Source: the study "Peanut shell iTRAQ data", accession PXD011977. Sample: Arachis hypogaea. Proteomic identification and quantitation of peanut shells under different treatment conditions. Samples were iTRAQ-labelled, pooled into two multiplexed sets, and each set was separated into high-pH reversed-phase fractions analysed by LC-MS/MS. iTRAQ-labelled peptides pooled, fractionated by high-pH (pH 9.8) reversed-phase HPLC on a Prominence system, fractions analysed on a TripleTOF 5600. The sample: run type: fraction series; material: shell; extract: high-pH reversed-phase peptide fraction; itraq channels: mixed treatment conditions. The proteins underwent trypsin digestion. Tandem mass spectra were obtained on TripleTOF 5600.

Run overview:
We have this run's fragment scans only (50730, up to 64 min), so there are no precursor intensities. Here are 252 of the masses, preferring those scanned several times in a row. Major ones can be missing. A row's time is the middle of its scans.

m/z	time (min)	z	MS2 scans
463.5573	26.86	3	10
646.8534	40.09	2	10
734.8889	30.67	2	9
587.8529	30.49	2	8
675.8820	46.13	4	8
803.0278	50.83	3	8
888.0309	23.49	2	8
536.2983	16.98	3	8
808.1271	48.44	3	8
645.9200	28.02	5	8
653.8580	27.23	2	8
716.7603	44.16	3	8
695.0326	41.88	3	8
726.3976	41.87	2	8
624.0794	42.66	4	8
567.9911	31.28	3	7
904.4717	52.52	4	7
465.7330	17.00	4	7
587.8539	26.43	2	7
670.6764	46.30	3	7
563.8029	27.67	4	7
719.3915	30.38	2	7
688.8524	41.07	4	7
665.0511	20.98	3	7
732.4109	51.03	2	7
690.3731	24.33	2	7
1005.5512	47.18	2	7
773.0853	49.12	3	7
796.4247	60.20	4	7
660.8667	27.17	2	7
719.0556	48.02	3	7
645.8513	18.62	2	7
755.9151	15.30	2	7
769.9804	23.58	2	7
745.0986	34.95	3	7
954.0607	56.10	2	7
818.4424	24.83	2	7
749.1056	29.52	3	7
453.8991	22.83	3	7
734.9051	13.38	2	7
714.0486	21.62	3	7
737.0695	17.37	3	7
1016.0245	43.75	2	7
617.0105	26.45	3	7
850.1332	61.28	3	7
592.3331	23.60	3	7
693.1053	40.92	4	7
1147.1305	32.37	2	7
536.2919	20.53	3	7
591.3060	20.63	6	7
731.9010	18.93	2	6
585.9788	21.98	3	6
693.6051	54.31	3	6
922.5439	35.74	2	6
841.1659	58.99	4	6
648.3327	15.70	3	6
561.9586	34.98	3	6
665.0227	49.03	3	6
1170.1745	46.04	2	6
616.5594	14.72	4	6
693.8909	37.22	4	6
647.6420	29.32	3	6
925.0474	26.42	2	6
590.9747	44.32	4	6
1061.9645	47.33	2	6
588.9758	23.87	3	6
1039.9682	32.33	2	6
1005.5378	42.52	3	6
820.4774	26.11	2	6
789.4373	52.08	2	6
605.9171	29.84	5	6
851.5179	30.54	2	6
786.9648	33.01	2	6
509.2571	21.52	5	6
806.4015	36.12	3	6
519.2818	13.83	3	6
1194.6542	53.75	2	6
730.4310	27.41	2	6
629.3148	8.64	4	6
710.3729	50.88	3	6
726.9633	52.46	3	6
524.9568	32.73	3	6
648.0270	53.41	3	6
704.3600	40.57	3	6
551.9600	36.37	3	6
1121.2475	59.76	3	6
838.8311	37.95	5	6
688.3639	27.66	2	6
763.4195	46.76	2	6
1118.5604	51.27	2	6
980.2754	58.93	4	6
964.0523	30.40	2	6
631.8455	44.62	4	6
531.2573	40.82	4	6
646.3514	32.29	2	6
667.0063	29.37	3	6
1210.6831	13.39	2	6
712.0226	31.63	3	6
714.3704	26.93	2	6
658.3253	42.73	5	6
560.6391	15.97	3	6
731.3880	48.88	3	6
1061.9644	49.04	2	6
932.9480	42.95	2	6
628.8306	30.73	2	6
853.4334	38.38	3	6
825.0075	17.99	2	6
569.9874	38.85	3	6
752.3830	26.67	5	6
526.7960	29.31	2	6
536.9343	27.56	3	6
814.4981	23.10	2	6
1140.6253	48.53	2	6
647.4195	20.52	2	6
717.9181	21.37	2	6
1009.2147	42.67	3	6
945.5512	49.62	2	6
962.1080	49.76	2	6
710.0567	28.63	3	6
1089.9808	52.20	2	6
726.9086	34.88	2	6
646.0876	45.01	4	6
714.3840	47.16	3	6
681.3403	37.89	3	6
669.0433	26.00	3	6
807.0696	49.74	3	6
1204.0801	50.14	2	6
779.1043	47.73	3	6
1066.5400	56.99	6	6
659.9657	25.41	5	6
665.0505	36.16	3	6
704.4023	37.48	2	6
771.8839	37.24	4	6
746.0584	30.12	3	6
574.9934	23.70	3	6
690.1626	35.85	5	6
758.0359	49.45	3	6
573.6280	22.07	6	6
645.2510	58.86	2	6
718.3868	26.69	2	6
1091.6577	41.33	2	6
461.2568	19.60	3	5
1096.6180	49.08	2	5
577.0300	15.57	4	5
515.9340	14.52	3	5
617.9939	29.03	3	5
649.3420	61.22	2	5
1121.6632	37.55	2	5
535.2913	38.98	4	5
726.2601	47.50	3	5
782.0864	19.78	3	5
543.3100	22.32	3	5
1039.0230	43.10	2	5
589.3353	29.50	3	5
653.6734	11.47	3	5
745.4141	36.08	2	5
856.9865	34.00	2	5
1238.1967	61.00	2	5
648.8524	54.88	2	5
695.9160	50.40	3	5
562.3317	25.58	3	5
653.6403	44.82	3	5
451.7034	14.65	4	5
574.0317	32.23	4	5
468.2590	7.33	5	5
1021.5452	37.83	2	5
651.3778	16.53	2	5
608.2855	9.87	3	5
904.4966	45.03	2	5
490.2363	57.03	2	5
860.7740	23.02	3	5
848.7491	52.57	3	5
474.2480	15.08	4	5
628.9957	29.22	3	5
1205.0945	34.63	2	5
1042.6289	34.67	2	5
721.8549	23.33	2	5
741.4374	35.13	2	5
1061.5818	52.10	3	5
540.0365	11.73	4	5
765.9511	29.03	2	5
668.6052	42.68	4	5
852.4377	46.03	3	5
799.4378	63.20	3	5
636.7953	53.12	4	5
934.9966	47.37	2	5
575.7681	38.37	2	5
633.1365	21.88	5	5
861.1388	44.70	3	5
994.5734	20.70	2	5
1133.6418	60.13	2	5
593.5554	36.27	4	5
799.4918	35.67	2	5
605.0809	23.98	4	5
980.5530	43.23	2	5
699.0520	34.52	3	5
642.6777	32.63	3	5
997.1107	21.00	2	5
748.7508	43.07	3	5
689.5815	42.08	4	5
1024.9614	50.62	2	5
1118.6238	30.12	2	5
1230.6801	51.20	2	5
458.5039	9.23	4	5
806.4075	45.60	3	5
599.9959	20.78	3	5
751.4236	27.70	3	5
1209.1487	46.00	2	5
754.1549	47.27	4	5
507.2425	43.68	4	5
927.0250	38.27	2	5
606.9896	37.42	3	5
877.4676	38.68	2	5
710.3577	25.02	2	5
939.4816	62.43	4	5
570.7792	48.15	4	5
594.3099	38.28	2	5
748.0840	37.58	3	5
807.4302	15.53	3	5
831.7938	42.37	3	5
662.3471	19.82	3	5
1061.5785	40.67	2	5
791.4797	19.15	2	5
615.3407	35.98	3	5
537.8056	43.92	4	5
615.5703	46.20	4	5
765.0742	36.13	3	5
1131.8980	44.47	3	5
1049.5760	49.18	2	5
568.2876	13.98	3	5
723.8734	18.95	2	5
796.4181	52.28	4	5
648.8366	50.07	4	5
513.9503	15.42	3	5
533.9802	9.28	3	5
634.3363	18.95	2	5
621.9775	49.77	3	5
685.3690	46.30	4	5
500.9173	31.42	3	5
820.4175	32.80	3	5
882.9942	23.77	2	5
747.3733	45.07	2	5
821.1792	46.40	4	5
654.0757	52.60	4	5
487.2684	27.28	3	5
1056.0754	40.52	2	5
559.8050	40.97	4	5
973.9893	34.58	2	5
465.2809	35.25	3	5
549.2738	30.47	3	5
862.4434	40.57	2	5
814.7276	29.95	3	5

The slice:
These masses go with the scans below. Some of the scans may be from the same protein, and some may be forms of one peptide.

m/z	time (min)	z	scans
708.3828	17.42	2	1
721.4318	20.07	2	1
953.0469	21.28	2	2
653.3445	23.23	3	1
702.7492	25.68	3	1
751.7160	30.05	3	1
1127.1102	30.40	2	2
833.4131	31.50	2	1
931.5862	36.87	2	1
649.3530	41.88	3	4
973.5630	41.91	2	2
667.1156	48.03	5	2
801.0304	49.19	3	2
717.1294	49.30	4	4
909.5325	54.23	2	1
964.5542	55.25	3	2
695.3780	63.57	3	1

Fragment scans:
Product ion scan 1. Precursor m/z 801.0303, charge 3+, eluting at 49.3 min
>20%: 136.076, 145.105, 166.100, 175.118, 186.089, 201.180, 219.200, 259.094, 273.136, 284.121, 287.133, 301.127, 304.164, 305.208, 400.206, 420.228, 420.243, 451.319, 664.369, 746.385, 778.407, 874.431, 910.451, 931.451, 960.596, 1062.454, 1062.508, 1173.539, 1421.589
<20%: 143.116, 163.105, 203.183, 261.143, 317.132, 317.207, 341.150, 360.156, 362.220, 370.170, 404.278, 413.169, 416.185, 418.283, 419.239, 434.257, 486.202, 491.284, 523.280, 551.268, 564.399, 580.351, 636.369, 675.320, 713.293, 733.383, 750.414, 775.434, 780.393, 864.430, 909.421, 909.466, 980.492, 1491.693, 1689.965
Explained peaks: 175.118 -> y1 | 304.164 -> y2 | 746.385 -> y6 | 874.431 -> y7 | 931.451 -> y8 | 1062.508 -> y9 | 420.243 -> b1 | 664.369 -> b3 | 778.407 -> b4 | 909.466 -> b5 | 980.492 -> b6 | 287.133 -> y2-NH3 | 416.185 -> y3-NH3 | 1173.539 -> y10-H2O | 523.280 -> a2 | 636.369 -> a3 | 750.414 -> a4 | 317.132 -> internal-NMA
Proposed peptide: [+304.2054]-DMLNMATEEMGQAIEEER
Confidence: about even
Other candidates: [+304.2054]-DMINMATEEMGQAIEEER (about even)

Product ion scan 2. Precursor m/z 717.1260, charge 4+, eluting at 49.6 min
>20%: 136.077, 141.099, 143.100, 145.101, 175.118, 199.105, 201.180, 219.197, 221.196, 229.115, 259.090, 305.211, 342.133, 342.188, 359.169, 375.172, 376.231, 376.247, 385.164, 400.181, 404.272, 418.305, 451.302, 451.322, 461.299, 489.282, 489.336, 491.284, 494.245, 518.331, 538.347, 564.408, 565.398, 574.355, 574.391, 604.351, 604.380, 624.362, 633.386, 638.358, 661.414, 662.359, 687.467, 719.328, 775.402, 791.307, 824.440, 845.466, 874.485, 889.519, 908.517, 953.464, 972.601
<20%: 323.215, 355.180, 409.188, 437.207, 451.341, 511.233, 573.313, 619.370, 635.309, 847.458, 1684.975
Explained peaks: none
Proposed peptide: none found

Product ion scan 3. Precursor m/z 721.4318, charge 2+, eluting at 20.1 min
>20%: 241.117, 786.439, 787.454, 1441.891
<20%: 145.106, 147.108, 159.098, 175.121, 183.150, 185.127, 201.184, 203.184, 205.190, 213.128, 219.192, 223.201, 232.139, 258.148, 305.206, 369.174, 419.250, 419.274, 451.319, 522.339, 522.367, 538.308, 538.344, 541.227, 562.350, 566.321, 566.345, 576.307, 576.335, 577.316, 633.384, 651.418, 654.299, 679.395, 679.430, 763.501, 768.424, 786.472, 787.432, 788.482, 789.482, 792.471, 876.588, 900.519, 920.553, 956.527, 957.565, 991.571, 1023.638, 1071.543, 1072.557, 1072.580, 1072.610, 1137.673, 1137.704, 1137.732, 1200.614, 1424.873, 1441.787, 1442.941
Explained peaks: 451.319 -> y1 | 763.501 -> y4 | 876.588 -> y5 | 1023.638 -> y6 | 419.250 -> b1 | 566.321 -> b2 | 679.395 -> b3 | 920.553 -> b5 | 991.571 -> b6 | 633.384 -> y3-NH3 | 651.418 -> a3 | 1441.891 -> prec
Proposed peptide: [+304.2054]-NFLLQAK[+304.2054]
Confidence: more likely than not

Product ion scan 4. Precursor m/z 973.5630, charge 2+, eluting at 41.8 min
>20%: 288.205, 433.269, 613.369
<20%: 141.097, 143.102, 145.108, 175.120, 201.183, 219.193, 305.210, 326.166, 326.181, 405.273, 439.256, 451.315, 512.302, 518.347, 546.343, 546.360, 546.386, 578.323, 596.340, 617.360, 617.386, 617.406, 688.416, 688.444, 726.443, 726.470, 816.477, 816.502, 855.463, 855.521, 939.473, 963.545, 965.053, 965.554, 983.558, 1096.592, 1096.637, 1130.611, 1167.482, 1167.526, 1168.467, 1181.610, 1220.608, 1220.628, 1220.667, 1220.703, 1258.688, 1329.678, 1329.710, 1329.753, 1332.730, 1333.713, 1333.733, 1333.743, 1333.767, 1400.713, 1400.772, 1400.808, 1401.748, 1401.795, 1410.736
Explained peaks: 175.120 -> y1 | 288.205 -> y2 | 613.369 -> y5 | 726.443 -> y6 | 983.558 -> y8 | 1130.611 -> y9 | 1258.688 -> y10 | 1329.710 -> y11 | 1400.772 -> y12 | 433.269 -> b1 | 546.360 -> b2 | 617.386 -> b3 | 688.416 -> b4 | 816.477 -> b5 | 963.545 -> b6 | 1220.667 -> b8 | 1333.743 -> b9 | 596.340 -> y5-NH3 | 965.554 -> y8-H2O | 405.273 -> a1 | 965.053 -> prec-NH3²⁺ | 439.256 -> internal-IPLD
Proposed peptide: [+304.2054]-QIAAQFQEIPLDLR
Confidence: almost certain

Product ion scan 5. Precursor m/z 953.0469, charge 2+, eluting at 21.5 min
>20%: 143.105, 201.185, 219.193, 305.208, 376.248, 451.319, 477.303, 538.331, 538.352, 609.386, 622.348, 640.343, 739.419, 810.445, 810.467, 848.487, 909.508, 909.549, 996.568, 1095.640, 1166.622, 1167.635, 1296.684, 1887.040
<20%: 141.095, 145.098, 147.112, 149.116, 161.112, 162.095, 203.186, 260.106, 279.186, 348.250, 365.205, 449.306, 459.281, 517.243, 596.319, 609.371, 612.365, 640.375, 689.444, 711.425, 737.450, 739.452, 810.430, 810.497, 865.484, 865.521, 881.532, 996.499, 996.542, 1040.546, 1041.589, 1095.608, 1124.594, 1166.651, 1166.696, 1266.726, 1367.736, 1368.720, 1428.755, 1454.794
Explained peaks: 451.319 -> y1 | 538.352 -> y2 | 609.386 -> y3 | 737.450 -> y4 | 865.521 -> y5 | 996.542 -> y6 | 1095.608 -> y7 | 1166.651 -> y8 | 1428.755 -> y10 | 376.248 -> b1 | 477.303 -> b2 | 739.419 -> b4 | 810.467 -> b5 | 909.549 -> b6 | 1296.684 -> b9 | 1367.736 -> b10 | 848.487 -> y5-NH3 | 459.281 -> b2-H2O | 622.348 -> b3-H2O | 348.250 -> a1 | 449.306 -> a2 | 612.365 -> a3 | 260.106 -> internal-MQ
Proposed peptide: [+304.2054]-ATYVAVMQQASK[+304.2054]
Confidence: almost certain

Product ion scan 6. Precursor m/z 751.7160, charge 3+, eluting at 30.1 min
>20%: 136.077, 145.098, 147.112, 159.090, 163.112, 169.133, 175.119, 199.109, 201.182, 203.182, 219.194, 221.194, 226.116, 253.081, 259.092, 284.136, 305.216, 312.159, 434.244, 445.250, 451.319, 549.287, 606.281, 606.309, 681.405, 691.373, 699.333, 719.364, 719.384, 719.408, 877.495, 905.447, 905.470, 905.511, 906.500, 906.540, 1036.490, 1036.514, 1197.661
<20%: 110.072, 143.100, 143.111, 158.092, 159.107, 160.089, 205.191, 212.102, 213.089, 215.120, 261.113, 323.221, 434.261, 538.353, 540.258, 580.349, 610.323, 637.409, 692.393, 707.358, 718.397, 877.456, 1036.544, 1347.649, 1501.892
Explained peaks: 451.319 -> y1 | 681.405 -> y3 | 434.261 -> b1 | 549.287 -> b2 | 606.309 -> b3 | 719.384 -> b4 | 905.470 -> b5 | 1036.514 -> b6 | 1347.649 -> b9 | 445.250 -> y5-NH3²⁺ | 312.159 -> internal-PVD | 159.090 -> imm W | 305.216 -> whole tag
Proposed peptide: [+304.2054]-EDGLWMPVDPQTEK[+304.2054]
Confidence: almost certain

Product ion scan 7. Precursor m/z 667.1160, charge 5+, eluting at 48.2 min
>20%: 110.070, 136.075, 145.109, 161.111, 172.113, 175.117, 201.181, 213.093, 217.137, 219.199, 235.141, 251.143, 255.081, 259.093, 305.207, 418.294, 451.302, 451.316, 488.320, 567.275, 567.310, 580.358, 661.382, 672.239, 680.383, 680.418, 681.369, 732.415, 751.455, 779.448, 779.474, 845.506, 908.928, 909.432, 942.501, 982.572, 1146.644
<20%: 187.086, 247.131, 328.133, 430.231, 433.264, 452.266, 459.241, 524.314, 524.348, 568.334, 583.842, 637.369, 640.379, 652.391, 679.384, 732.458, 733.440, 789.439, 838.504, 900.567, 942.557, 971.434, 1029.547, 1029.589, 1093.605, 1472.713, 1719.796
Explained peaks: 175.117 -> y1 | 524.314 -> y4 | 661.382 -> y5 | 732.415 -> y6 | 845.506 -> y7 | 982.572 -> y8 | 1719.796 -> y14 | 908.928 -> y15²⁺ | 567.310 -> b2 | 680.383 -> b3 | 779.448 -> b4 | 942.501 -> b5 | 1472.713 -> y12-NH3 | 652.391 -> a3 | 751.455 -> a4 | 459.241 -> internal-HIAH | 672.239 -> internal-PDDQTD | 110.070 -> imm H | 136.075 -> imm Y | 305.207 -> whole tag | 909.432 -> y15²⁺+i
Proposed peptide: [+304.2054]-FDLVYVMIDDPDDQTDYHIAHHIVR
Confidence: highly likely

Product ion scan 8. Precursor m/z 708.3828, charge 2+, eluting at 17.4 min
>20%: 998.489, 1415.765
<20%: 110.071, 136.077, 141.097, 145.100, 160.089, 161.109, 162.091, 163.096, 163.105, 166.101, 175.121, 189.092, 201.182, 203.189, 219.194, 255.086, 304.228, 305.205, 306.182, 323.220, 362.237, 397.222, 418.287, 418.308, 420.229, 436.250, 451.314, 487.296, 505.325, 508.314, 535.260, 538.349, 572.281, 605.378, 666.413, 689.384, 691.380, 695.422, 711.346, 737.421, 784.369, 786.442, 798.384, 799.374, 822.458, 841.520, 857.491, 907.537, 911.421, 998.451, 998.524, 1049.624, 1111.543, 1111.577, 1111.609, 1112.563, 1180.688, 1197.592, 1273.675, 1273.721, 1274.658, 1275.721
Explained peaks: 175.121 -> y1 | 711.346 -> y7 | 798.384 -> y8 | 998.489 -> y10 | 505.325 -> b2
Proposed peptide: [+304.2054]-ISISTSGGSFR
Confidence: highly likely

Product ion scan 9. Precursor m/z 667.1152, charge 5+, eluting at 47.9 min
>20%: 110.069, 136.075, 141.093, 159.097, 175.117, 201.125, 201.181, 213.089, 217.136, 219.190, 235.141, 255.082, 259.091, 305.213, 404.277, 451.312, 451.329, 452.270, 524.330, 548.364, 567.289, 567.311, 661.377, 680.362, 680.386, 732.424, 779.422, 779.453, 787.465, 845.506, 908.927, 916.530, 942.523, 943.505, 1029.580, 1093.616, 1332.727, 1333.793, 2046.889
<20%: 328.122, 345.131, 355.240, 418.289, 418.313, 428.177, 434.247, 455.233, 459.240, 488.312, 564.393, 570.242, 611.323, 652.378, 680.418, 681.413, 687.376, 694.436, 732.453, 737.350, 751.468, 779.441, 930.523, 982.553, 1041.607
Same precursor as scan 7 and at about the same time. Shared peaks include scan 7's b3, b4, y1, y5, y6, y7, y8 and y15²⁺.
Explained peaks: 175.117 -> y1 | 524.330 -> y4 | 661.377 -> y5 | 732.424 -> y6 | 845.506 -> y7 | 982.553 -> y8 | 908.927 -> y15²⁺ | 2046.889 -> y17 | 452.270 -> b1 | 567.311 -> b2 | 680.386 -> b3 | 779.453 -> b4 | 942.523 -> b5 | 1041.607 -> b6 | 459.240 -> internal-HIAH | 110.069 -> imm H | 136.075 -> imm Y | 305.213 -> whole tag
Proposed peptide: [+304.2054]-FDLVYVMIDDPDDQTDYHIAHHIVR
Confidence: almost certain

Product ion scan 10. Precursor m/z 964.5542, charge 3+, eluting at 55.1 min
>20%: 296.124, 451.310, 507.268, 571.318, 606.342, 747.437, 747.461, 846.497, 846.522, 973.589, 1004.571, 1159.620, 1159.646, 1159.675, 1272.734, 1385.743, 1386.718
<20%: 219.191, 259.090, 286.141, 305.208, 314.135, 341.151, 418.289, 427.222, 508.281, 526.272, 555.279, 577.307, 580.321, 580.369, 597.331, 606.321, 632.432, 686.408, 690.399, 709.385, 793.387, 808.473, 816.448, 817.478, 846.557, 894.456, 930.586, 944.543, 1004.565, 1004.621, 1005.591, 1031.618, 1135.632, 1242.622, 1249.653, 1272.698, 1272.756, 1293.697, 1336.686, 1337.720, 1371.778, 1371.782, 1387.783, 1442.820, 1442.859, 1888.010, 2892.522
Explained peaks: 451.310 -> y1 | 580.369 -> y2 | 808.473 -> y4 | 1135.632 -> y7 | 1249.653 -> y8 | 1336.686 -> y9 | 418.289 -> b1 | 632.432 -> b3 | 747.461 -> b4 | 846.522 -> b5 | 1159.646 -> b8 | 1272.734 -> b9 | 1371.782 -> b10 | 1442.859 -> b11 | 1888.010 -> b15 | 296.124 -> internal-PSE-H2O | 314.135 -> internal-PSE
Proposed peptide: [+304.2054]-ITLDVPSELVALSNMPVVEEK[+304.2054]
Confidence: almost certain

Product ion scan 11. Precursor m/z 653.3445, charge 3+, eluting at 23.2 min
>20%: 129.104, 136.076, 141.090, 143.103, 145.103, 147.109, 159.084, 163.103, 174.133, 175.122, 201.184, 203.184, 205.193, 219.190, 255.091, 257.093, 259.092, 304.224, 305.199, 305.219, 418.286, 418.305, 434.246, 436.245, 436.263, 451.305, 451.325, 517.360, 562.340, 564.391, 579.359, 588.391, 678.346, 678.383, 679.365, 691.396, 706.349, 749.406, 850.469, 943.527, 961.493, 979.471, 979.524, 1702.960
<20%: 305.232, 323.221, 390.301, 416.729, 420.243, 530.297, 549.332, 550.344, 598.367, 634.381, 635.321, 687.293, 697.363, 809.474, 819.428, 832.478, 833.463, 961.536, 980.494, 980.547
Explained peaks: 451.325 -> y1 | 809.474 -> y4 | 436.245 -> b1 | 549.332 -> b2 | 678.383 -> b3 | 749.406 -> b4 | 850.469 -> b5 | 979.524 -> b6 | 562.340 -> y2-NH3 | 691.396 -> y3-NH3 | 961.493 -> b6-H2O
Proposed peptide: [+304.2054]-MLEATELGTEQK[+304.2054]
Confidence: almost certain

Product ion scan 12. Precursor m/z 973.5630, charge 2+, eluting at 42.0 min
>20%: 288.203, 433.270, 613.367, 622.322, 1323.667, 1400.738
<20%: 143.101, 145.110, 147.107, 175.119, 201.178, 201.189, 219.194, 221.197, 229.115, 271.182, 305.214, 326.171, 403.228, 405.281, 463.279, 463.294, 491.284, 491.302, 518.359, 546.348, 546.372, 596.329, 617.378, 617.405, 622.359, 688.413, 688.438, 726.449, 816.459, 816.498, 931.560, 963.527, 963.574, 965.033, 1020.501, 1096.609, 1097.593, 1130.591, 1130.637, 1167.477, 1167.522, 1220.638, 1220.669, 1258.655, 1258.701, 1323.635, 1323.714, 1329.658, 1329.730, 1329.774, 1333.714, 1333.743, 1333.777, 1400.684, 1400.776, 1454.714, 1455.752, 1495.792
Same precursor as scan 4 and at about the same time. Shared peaks include that scan's b8, b9, y1, y2, y5, y6, y10 and y11.
Explained peaks: 175.119 -> y1 | 288.203 -> y2 | 403.228 -> y3 | 613.367 -> y5 | 726.449 -> y6 | 1130.637 -> y9 | 1258.701 -> y10 | 1329.730 -> y11 | 1400.738 -> y12 | 433.270 -> b1 | 546.348 -> b2 | 617.405 -> b3 | 688.438 -> b4 | 816.498 -> b5 | 963.574 -> b6 | 1220.669 -> b8 | 1333.743 -> b9 | 271.182 -> y2-NH3 | 596.329 -> y5-NH3 | 405.281 -> a1 | 518.359 -> a2 | 965.033 -> prec-NH3²⁺ | 326.171 -> internal-PLD | 305.214 -> whole tag
Proposed peptide: [+304.2054]-QIAAQFQEIPLDLR
Confidence: almost certain

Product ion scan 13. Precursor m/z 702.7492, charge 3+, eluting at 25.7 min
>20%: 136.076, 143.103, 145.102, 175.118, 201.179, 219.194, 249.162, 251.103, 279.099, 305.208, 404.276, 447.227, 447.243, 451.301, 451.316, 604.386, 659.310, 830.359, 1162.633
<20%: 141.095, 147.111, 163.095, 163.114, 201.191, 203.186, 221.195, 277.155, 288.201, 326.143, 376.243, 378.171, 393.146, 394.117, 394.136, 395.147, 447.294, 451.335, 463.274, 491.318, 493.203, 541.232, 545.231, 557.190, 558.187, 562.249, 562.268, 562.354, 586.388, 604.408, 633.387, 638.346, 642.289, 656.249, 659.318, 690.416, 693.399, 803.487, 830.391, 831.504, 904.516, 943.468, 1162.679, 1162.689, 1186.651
Explained peaks: 175.118 -> y1 | 288.201 -> y2 | 1162.679 -> y7 | 404.276 -> b1 | 491.318 -> b2 | 604.408 -> b3 | 693.399 -> y9-H2O²⁺ | 586.388 -> b3-H2O
Proposed peptide: [+304.2054]-VSLVQIPSK[+304.2054]EELR
Confidence: highly likely

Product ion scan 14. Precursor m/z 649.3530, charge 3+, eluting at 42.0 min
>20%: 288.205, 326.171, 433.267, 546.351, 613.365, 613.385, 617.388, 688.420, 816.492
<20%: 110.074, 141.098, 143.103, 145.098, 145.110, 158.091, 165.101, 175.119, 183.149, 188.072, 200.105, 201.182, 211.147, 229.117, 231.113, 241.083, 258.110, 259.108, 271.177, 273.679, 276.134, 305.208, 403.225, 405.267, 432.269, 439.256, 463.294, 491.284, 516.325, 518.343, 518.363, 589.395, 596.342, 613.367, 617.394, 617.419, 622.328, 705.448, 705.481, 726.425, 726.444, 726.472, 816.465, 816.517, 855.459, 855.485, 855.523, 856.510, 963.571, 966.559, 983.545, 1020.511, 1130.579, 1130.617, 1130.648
The same neutral mass as scan 4, at another charge and at about the same time. The peaks in common include that scan's b4, b5, y1, y2, y5, y6, y8 and y9.
Explained peaks: 175.119 -> y1 | 288.205 -> y2 | 403.225 -> y3 | 613.367 -> y5 | 726.444 -> y6 | 855.485 -> y7 | 983.545 -> y8 | 1130.617 -> y9 | 433.267 -> b1 | 546.351 -> b2 | 617.394 -> b3 | 688.420 -> b4 | 816.492 -> b5 | 963.571 -> b6 | 158.091 -> y1-NH3 | 271.177 -> y2-NH3 | 596.342 -> y5-NH3 | 518.363 -> a2 | 589.395 -> a3 | 229.117 -> internal-LD | 276.134 -> internal-QF | 326.171 -> internal-PLD | 439.256 -> internal-IPLD
Proposed peptide: [+304.2054]-QIAAQFQEIPLDLR
Confidence: almost certain

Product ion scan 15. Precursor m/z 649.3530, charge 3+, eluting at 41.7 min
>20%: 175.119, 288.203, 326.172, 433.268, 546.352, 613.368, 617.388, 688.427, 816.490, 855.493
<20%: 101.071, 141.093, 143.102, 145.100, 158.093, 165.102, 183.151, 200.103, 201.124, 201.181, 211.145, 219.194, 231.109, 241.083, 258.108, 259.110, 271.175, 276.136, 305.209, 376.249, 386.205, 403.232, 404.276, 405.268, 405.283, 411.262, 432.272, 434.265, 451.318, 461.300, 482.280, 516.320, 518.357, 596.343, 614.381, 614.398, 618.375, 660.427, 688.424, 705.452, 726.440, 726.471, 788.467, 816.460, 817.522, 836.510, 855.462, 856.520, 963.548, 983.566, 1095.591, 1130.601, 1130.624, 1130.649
Same precursor as scan 14 and at about the same time. The peaks in common include scan 14's y1, y2, y3, y5, y6, y7, y8 and y9.
Explained peaks: 175.119 -> y1 | 288.203 -> y2 | 403.232 -> y3 | 516.320 -> y4 | 613.368 -> y5 | 726.440 -> y6 | 855.493 -> y7 | 983.566 -> y8 | 1130.624 -> y9 | 433.268 -> b1 | 546.352 -> b2 | 617.388 -> b3 | 688.427 -> b4 | 816.490 -> b5 | 963.548 -> b6 | 158.093 -> y1-NH3 | 271.175 -> y2-NH3 | 386.205 -> y3-NH3 | 596.343 -> y5-NH3 | 405.283 -> a1 | 518.357 -> a2 | 183.151 -> internal-IP-CO | 200.103 -> internal-AQ | 211.145 -> internal-IP | 258.108 -> internal-QE | 276.136 -> internal-QF | 326.172 -> internal-PLD | 101.071 -> imm Q
Proposed peptide: [+304.2054]-QIAAQFQEIPLDLR
Confidence: almost certain

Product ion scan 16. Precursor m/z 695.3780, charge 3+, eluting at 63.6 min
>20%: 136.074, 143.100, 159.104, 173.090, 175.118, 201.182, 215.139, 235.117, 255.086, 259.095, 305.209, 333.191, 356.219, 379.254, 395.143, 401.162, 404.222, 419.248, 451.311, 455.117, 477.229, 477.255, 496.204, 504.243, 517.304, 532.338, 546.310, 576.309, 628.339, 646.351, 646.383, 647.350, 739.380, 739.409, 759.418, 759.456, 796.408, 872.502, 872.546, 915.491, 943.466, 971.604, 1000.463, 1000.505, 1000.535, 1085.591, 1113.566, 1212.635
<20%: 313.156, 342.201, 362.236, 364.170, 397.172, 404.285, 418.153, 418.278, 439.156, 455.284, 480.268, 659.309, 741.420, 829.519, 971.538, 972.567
Explained peaks: 175.118 -> y1 | 333.191 -> y3 | 404.222 -> y4 | 517.304 -> y5 | 646.351 -> y6 | 759.418 -> y7 | 872.502 -> y8 | 971.604 -> y9 | 362.236 -> b1 | 477.255 -> b2 | 739.380 -> b4 | 796.408 -> b5 | 943.466 -> b6 | 1000.505 -> b7 | 1113.566 -> b8 | 1212.635 -> b9 | 628.339 -> y6-H2O | 741.420 -> y7-H2O | 1085.591 -> a8 | 455.284 -> internal-VLLE | 136.074 -> imm Y | 305.209 -> whole tag
Proposed peptide: [+304.2054]-GDVYGFGIVLLELATGR
Confidence: almost certain

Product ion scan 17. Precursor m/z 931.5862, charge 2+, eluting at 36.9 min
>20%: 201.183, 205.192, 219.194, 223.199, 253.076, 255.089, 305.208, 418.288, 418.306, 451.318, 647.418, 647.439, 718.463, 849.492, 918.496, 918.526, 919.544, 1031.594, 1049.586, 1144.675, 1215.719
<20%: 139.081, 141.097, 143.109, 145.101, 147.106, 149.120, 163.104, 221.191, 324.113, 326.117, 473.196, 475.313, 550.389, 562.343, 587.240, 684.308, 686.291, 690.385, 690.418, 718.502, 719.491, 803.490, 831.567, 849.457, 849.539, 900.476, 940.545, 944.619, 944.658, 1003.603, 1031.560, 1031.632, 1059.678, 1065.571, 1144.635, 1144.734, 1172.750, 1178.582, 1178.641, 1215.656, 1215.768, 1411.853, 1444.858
Explained peaks: 451.318 -> y1 | 550.389 -> y2 | 647.439 -> y3 | 718.463 -> y4 | 831.567 -> y5 | 944.658 -> y6 | 1059.678 -> y7 | 1172.750 -> y8 | 1444.858 -> y11 | 475.313 -> b2 | 562.343 -> b3 | 690.418 -> b4 | 803.490 -> b5 | 918.526 -> b6 | 1031.594 -> b7 | 1144.675 -> b8 | 1215.719 -> b9 | 1411.853 -> b11 | 1003.603 -> a7
Proposed peptide: [+304.2054]-LGSQLDILAPVK[+304.2054]
Confidence: almost certain

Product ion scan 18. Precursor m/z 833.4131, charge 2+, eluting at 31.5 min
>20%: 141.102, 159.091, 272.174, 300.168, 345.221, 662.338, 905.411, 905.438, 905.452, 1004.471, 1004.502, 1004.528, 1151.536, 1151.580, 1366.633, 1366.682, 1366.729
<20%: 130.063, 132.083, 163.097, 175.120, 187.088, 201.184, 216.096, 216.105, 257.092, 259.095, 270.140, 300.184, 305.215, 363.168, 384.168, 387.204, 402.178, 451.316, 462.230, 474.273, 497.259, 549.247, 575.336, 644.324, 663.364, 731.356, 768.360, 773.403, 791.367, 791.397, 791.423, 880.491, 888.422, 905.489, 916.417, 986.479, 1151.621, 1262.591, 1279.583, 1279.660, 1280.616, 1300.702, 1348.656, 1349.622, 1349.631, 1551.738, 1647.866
Explained peaks: 175.120 -> y1 | 345.221 -> y3 | 474.273 -> y4 | 791.397 -> y7 | 905.438 -> y8 | 1004.502 -> y9 | 1151.580 -> y10 | 1366.682 -> y12 | 300.168 -> b2 | 387.204 -> b3 | 662.338 -> b5 | 1004.471 -> b8 | 888.422 -> y8-NH3 | 1262.591 -> y11-NH3 | 1348.656 -> y12-H2O | 1349.631 -> y12-NH3 | 768.360 -> y13-NH3²⁺ | 497.259 -> b4-H2O | 644.324 -> b5-H2O | 986.479 -> b8-H2O | 272.174 -> a2 | 363.168 -> internal-SQF | 384.168 -> internal-WSQ-H2O | 402.178 -> internal-WSQ | 549.247 -> internal-WSQF | 159.091 -> imm W
Proposed peptide: IWSQFVNESTEGLR
Confidence: almost certain

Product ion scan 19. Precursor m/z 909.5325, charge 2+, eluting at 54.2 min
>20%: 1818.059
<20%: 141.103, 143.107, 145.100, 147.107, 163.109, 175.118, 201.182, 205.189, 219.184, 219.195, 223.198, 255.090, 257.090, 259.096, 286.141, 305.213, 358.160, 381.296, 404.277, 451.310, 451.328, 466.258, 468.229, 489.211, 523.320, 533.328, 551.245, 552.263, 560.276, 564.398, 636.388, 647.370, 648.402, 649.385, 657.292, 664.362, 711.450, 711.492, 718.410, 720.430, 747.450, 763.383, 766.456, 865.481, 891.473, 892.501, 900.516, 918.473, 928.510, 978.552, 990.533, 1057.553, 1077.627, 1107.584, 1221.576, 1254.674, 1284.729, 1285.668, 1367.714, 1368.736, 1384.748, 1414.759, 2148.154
Explained peaks: 451.310 -> y1 | 564.398 -> y2 | 404.277 -> b1 | 533.328 -> b2 | 647.370 -> b3 | 718.410 -> b4 | 865.481 -> b5 | 978.552 -> b6 | 1107.584 -> b7 | 1254.674 -> b8 | 900.516 -> prec-H2O²⁺ | 1818.059 -> prec | 305.213 -> whole tag
Proposed peptide: [+304.2054]-VENAFLEFLK[+304.2054]
Confidence: almost certain

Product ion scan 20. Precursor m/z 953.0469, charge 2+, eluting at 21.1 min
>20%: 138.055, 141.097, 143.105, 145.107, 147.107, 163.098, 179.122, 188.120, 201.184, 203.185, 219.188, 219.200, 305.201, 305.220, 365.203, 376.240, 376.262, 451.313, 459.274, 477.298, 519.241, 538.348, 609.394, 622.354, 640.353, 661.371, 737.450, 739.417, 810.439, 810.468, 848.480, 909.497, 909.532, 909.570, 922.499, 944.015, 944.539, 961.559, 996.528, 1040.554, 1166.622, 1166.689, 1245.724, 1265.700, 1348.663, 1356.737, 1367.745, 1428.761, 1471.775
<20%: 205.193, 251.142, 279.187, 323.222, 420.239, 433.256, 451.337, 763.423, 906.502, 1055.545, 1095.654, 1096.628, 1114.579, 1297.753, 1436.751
Same precursor as scan 5 and at about the same time. The peaks in common include scan 5's b6, b10, y1, y2, y3, y4, y6 and y10.
Explained peaks: 451.313 -> y1 | 538.348 -> y2 | 609.394 -> y3 | 737.450 -> y4 | 996.528 -> y6 | 1265.700 -> y9 | 1428.761 -> y10 | 477.298 -> b2 | 640.353 -> b3 | 739.417 -> b4 | 810.468 -> b5 | 909.532 -> b6 | 1367.745 -> b10 | 848.480 -> y5-NH3 | 622.354 -> b3-H2O | 1436.751 -> b11-H2O | 944.539 -> prec-NH3²⁺
Proposed peptide: [+304.2054]-ATYVAVMQQASK[+304.2054]
Confidence: almost certain

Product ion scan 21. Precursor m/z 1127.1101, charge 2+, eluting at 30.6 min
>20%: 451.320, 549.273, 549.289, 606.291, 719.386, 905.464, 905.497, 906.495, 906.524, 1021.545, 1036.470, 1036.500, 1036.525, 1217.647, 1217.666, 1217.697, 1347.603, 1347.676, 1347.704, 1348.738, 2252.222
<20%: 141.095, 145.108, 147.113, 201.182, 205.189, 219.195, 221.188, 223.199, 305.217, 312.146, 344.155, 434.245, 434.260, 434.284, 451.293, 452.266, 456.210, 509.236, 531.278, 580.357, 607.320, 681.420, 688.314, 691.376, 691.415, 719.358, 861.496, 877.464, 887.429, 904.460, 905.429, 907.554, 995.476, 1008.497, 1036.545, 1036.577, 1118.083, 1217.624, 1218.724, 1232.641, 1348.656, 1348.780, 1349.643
Same neutral mass as scan 6, in a different charge state. The peaks in common include scan 6's b1, b2, b4, b5, b6, b9, y1 and y3.
Explained peaks: 451.320 -> y1 | 580.357 -> y2 | 681.420 -> y3 | 906.524 -> y5 | 1021.545 -> y6 | 1217.666 -> y8 | 434.260 -> b1 | 549.289 -> b2 | 719.386 -> b4 | 905.464 -> b5 | 1036.500 -> b6 | 1232.641 -> b8 | 1347.676 -> b9 | 434.284 -> y1-NH3 | 531.278 -> b2-H2O | 1118.083 -> prec-H2O²⁺ | 456.210 -> internal-PQTE | 305.217 -> whole tag
Proposed peptide: [+304.2054]-EDGLWMPVDPQTEK[+304.2054]
Confidence: almost certain

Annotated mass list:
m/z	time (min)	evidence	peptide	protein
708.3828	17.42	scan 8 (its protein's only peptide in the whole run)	[+304.2054]-ISISTSGGSFR	KRT5 of Homo sapiens (or a close relative), a contaminant (rests on one peptide)
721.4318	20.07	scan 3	[+304.2054]-NFLLQAK[+304.2054] (uncertain)	Aminopeptidase (A0A445BU74), if the peptide is right
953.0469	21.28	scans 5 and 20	[+304.2054]-ATYVAVMQQASK[+304.2054]	Aminopeptidase (A0A445BU74)
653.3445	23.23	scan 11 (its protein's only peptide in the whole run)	[+304.2054]-MLEATELGTEQK[+304.2054]	Phytochrome (A0A444XJ09) (rests on one peptide)
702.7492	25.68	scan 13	[+304.2054]-VSLVQIPSK[+304.2054]EELR	Eukaryotic translation initiation factor 3 subunit B (A0A444X619)
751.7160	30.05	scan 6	[+304.2054]-EDGLWMPVDPQTEK[+304.2054]	Eukaryotic translation initiation factor 3 subunit B (A0A444X619)
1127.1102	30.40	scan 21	[+304.2054]-EDGLWMPVDPQTEK[+304.2054]	Eukaryotic translation initiation factor 3 subunit B (A0A444X619)
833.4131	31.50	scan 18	IWSQFVNESTEGLR	Aminopeptidase (A0A445BU74)
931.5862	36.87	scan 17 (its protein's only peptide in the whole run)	[+304.2054]-LGSQLDILAPVK[+304.2054]	60S ribosomal protein (A0A445E9P2) (rests on one peptide)
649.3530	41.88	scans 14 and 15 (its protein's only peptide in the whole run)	[+304.2054]-QIAAQFQEIPLDLR	Eukaryotic translation initiation factor 3 subunit F (A0A444X2Q0) (rests on one peptide)
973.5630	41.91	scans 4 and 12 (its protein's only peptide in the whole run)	[+304.2054]-QIAAQFQEIPLDLR	Eukaryotic translation initiation factor 3 subunit F (A0A444X2Q0) (rests on one peptide)
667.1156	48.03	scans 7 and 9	[+304.2054]-FDLVYVMIDDPDDQTDYHIAHHIVR	DNA replication licensing factor MCM6 (A0A445DIN1)
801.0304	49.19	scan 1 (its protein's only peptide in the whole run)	[+304.2054]-DMLNMATEEMGQAIEEER (I or L uncertain)	Peptide chain release factor domain-containing protein (A0A445CMW4) (rests on one peptide)
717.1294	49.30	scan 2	unlabelled	-
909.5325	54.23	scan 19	[+304.2054]-VENAFLEFLK[+304.2054]	DNA replication licensing factor MCM6 (A0A445DIN1)
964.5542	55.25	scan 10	[+304.2054]-ITLDVPSELVALSNMPVVEEK[+304.2054]	Aminopeptidase (A0A445BU74)
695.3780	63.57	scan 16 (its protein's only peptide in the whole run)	[+304.2054]-GDVYGFGIVLLELATGR	Protein kinase domain-containing protein (A0A444YTK6) (rests on one peptide)

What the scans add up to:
- Scans 5, 10, 18 and 20: 3 peptides of Aminopeptidase (Ahy_A08g038721, A0A445BU74). These scans cover residues 160-180, 350-363 and 704-715 of its 907 residues. Scan 3 may belong here too.
- Scans 6, 13 and 21: 2 peptides of Eukaryotic translation initiation factor 3 subunit B (Ahy_B10g104643, A0A444X619). These scans cover residues 94-107 and 392-404 of its 717 residues.
- Scans 7, 9 and 19: 2 peptides of DNA replication licensing factor MCM6 (Ahy_A04g020726, A0A445DIN1). These scans cover residues 16-25 and 562-586 of its 870 residues.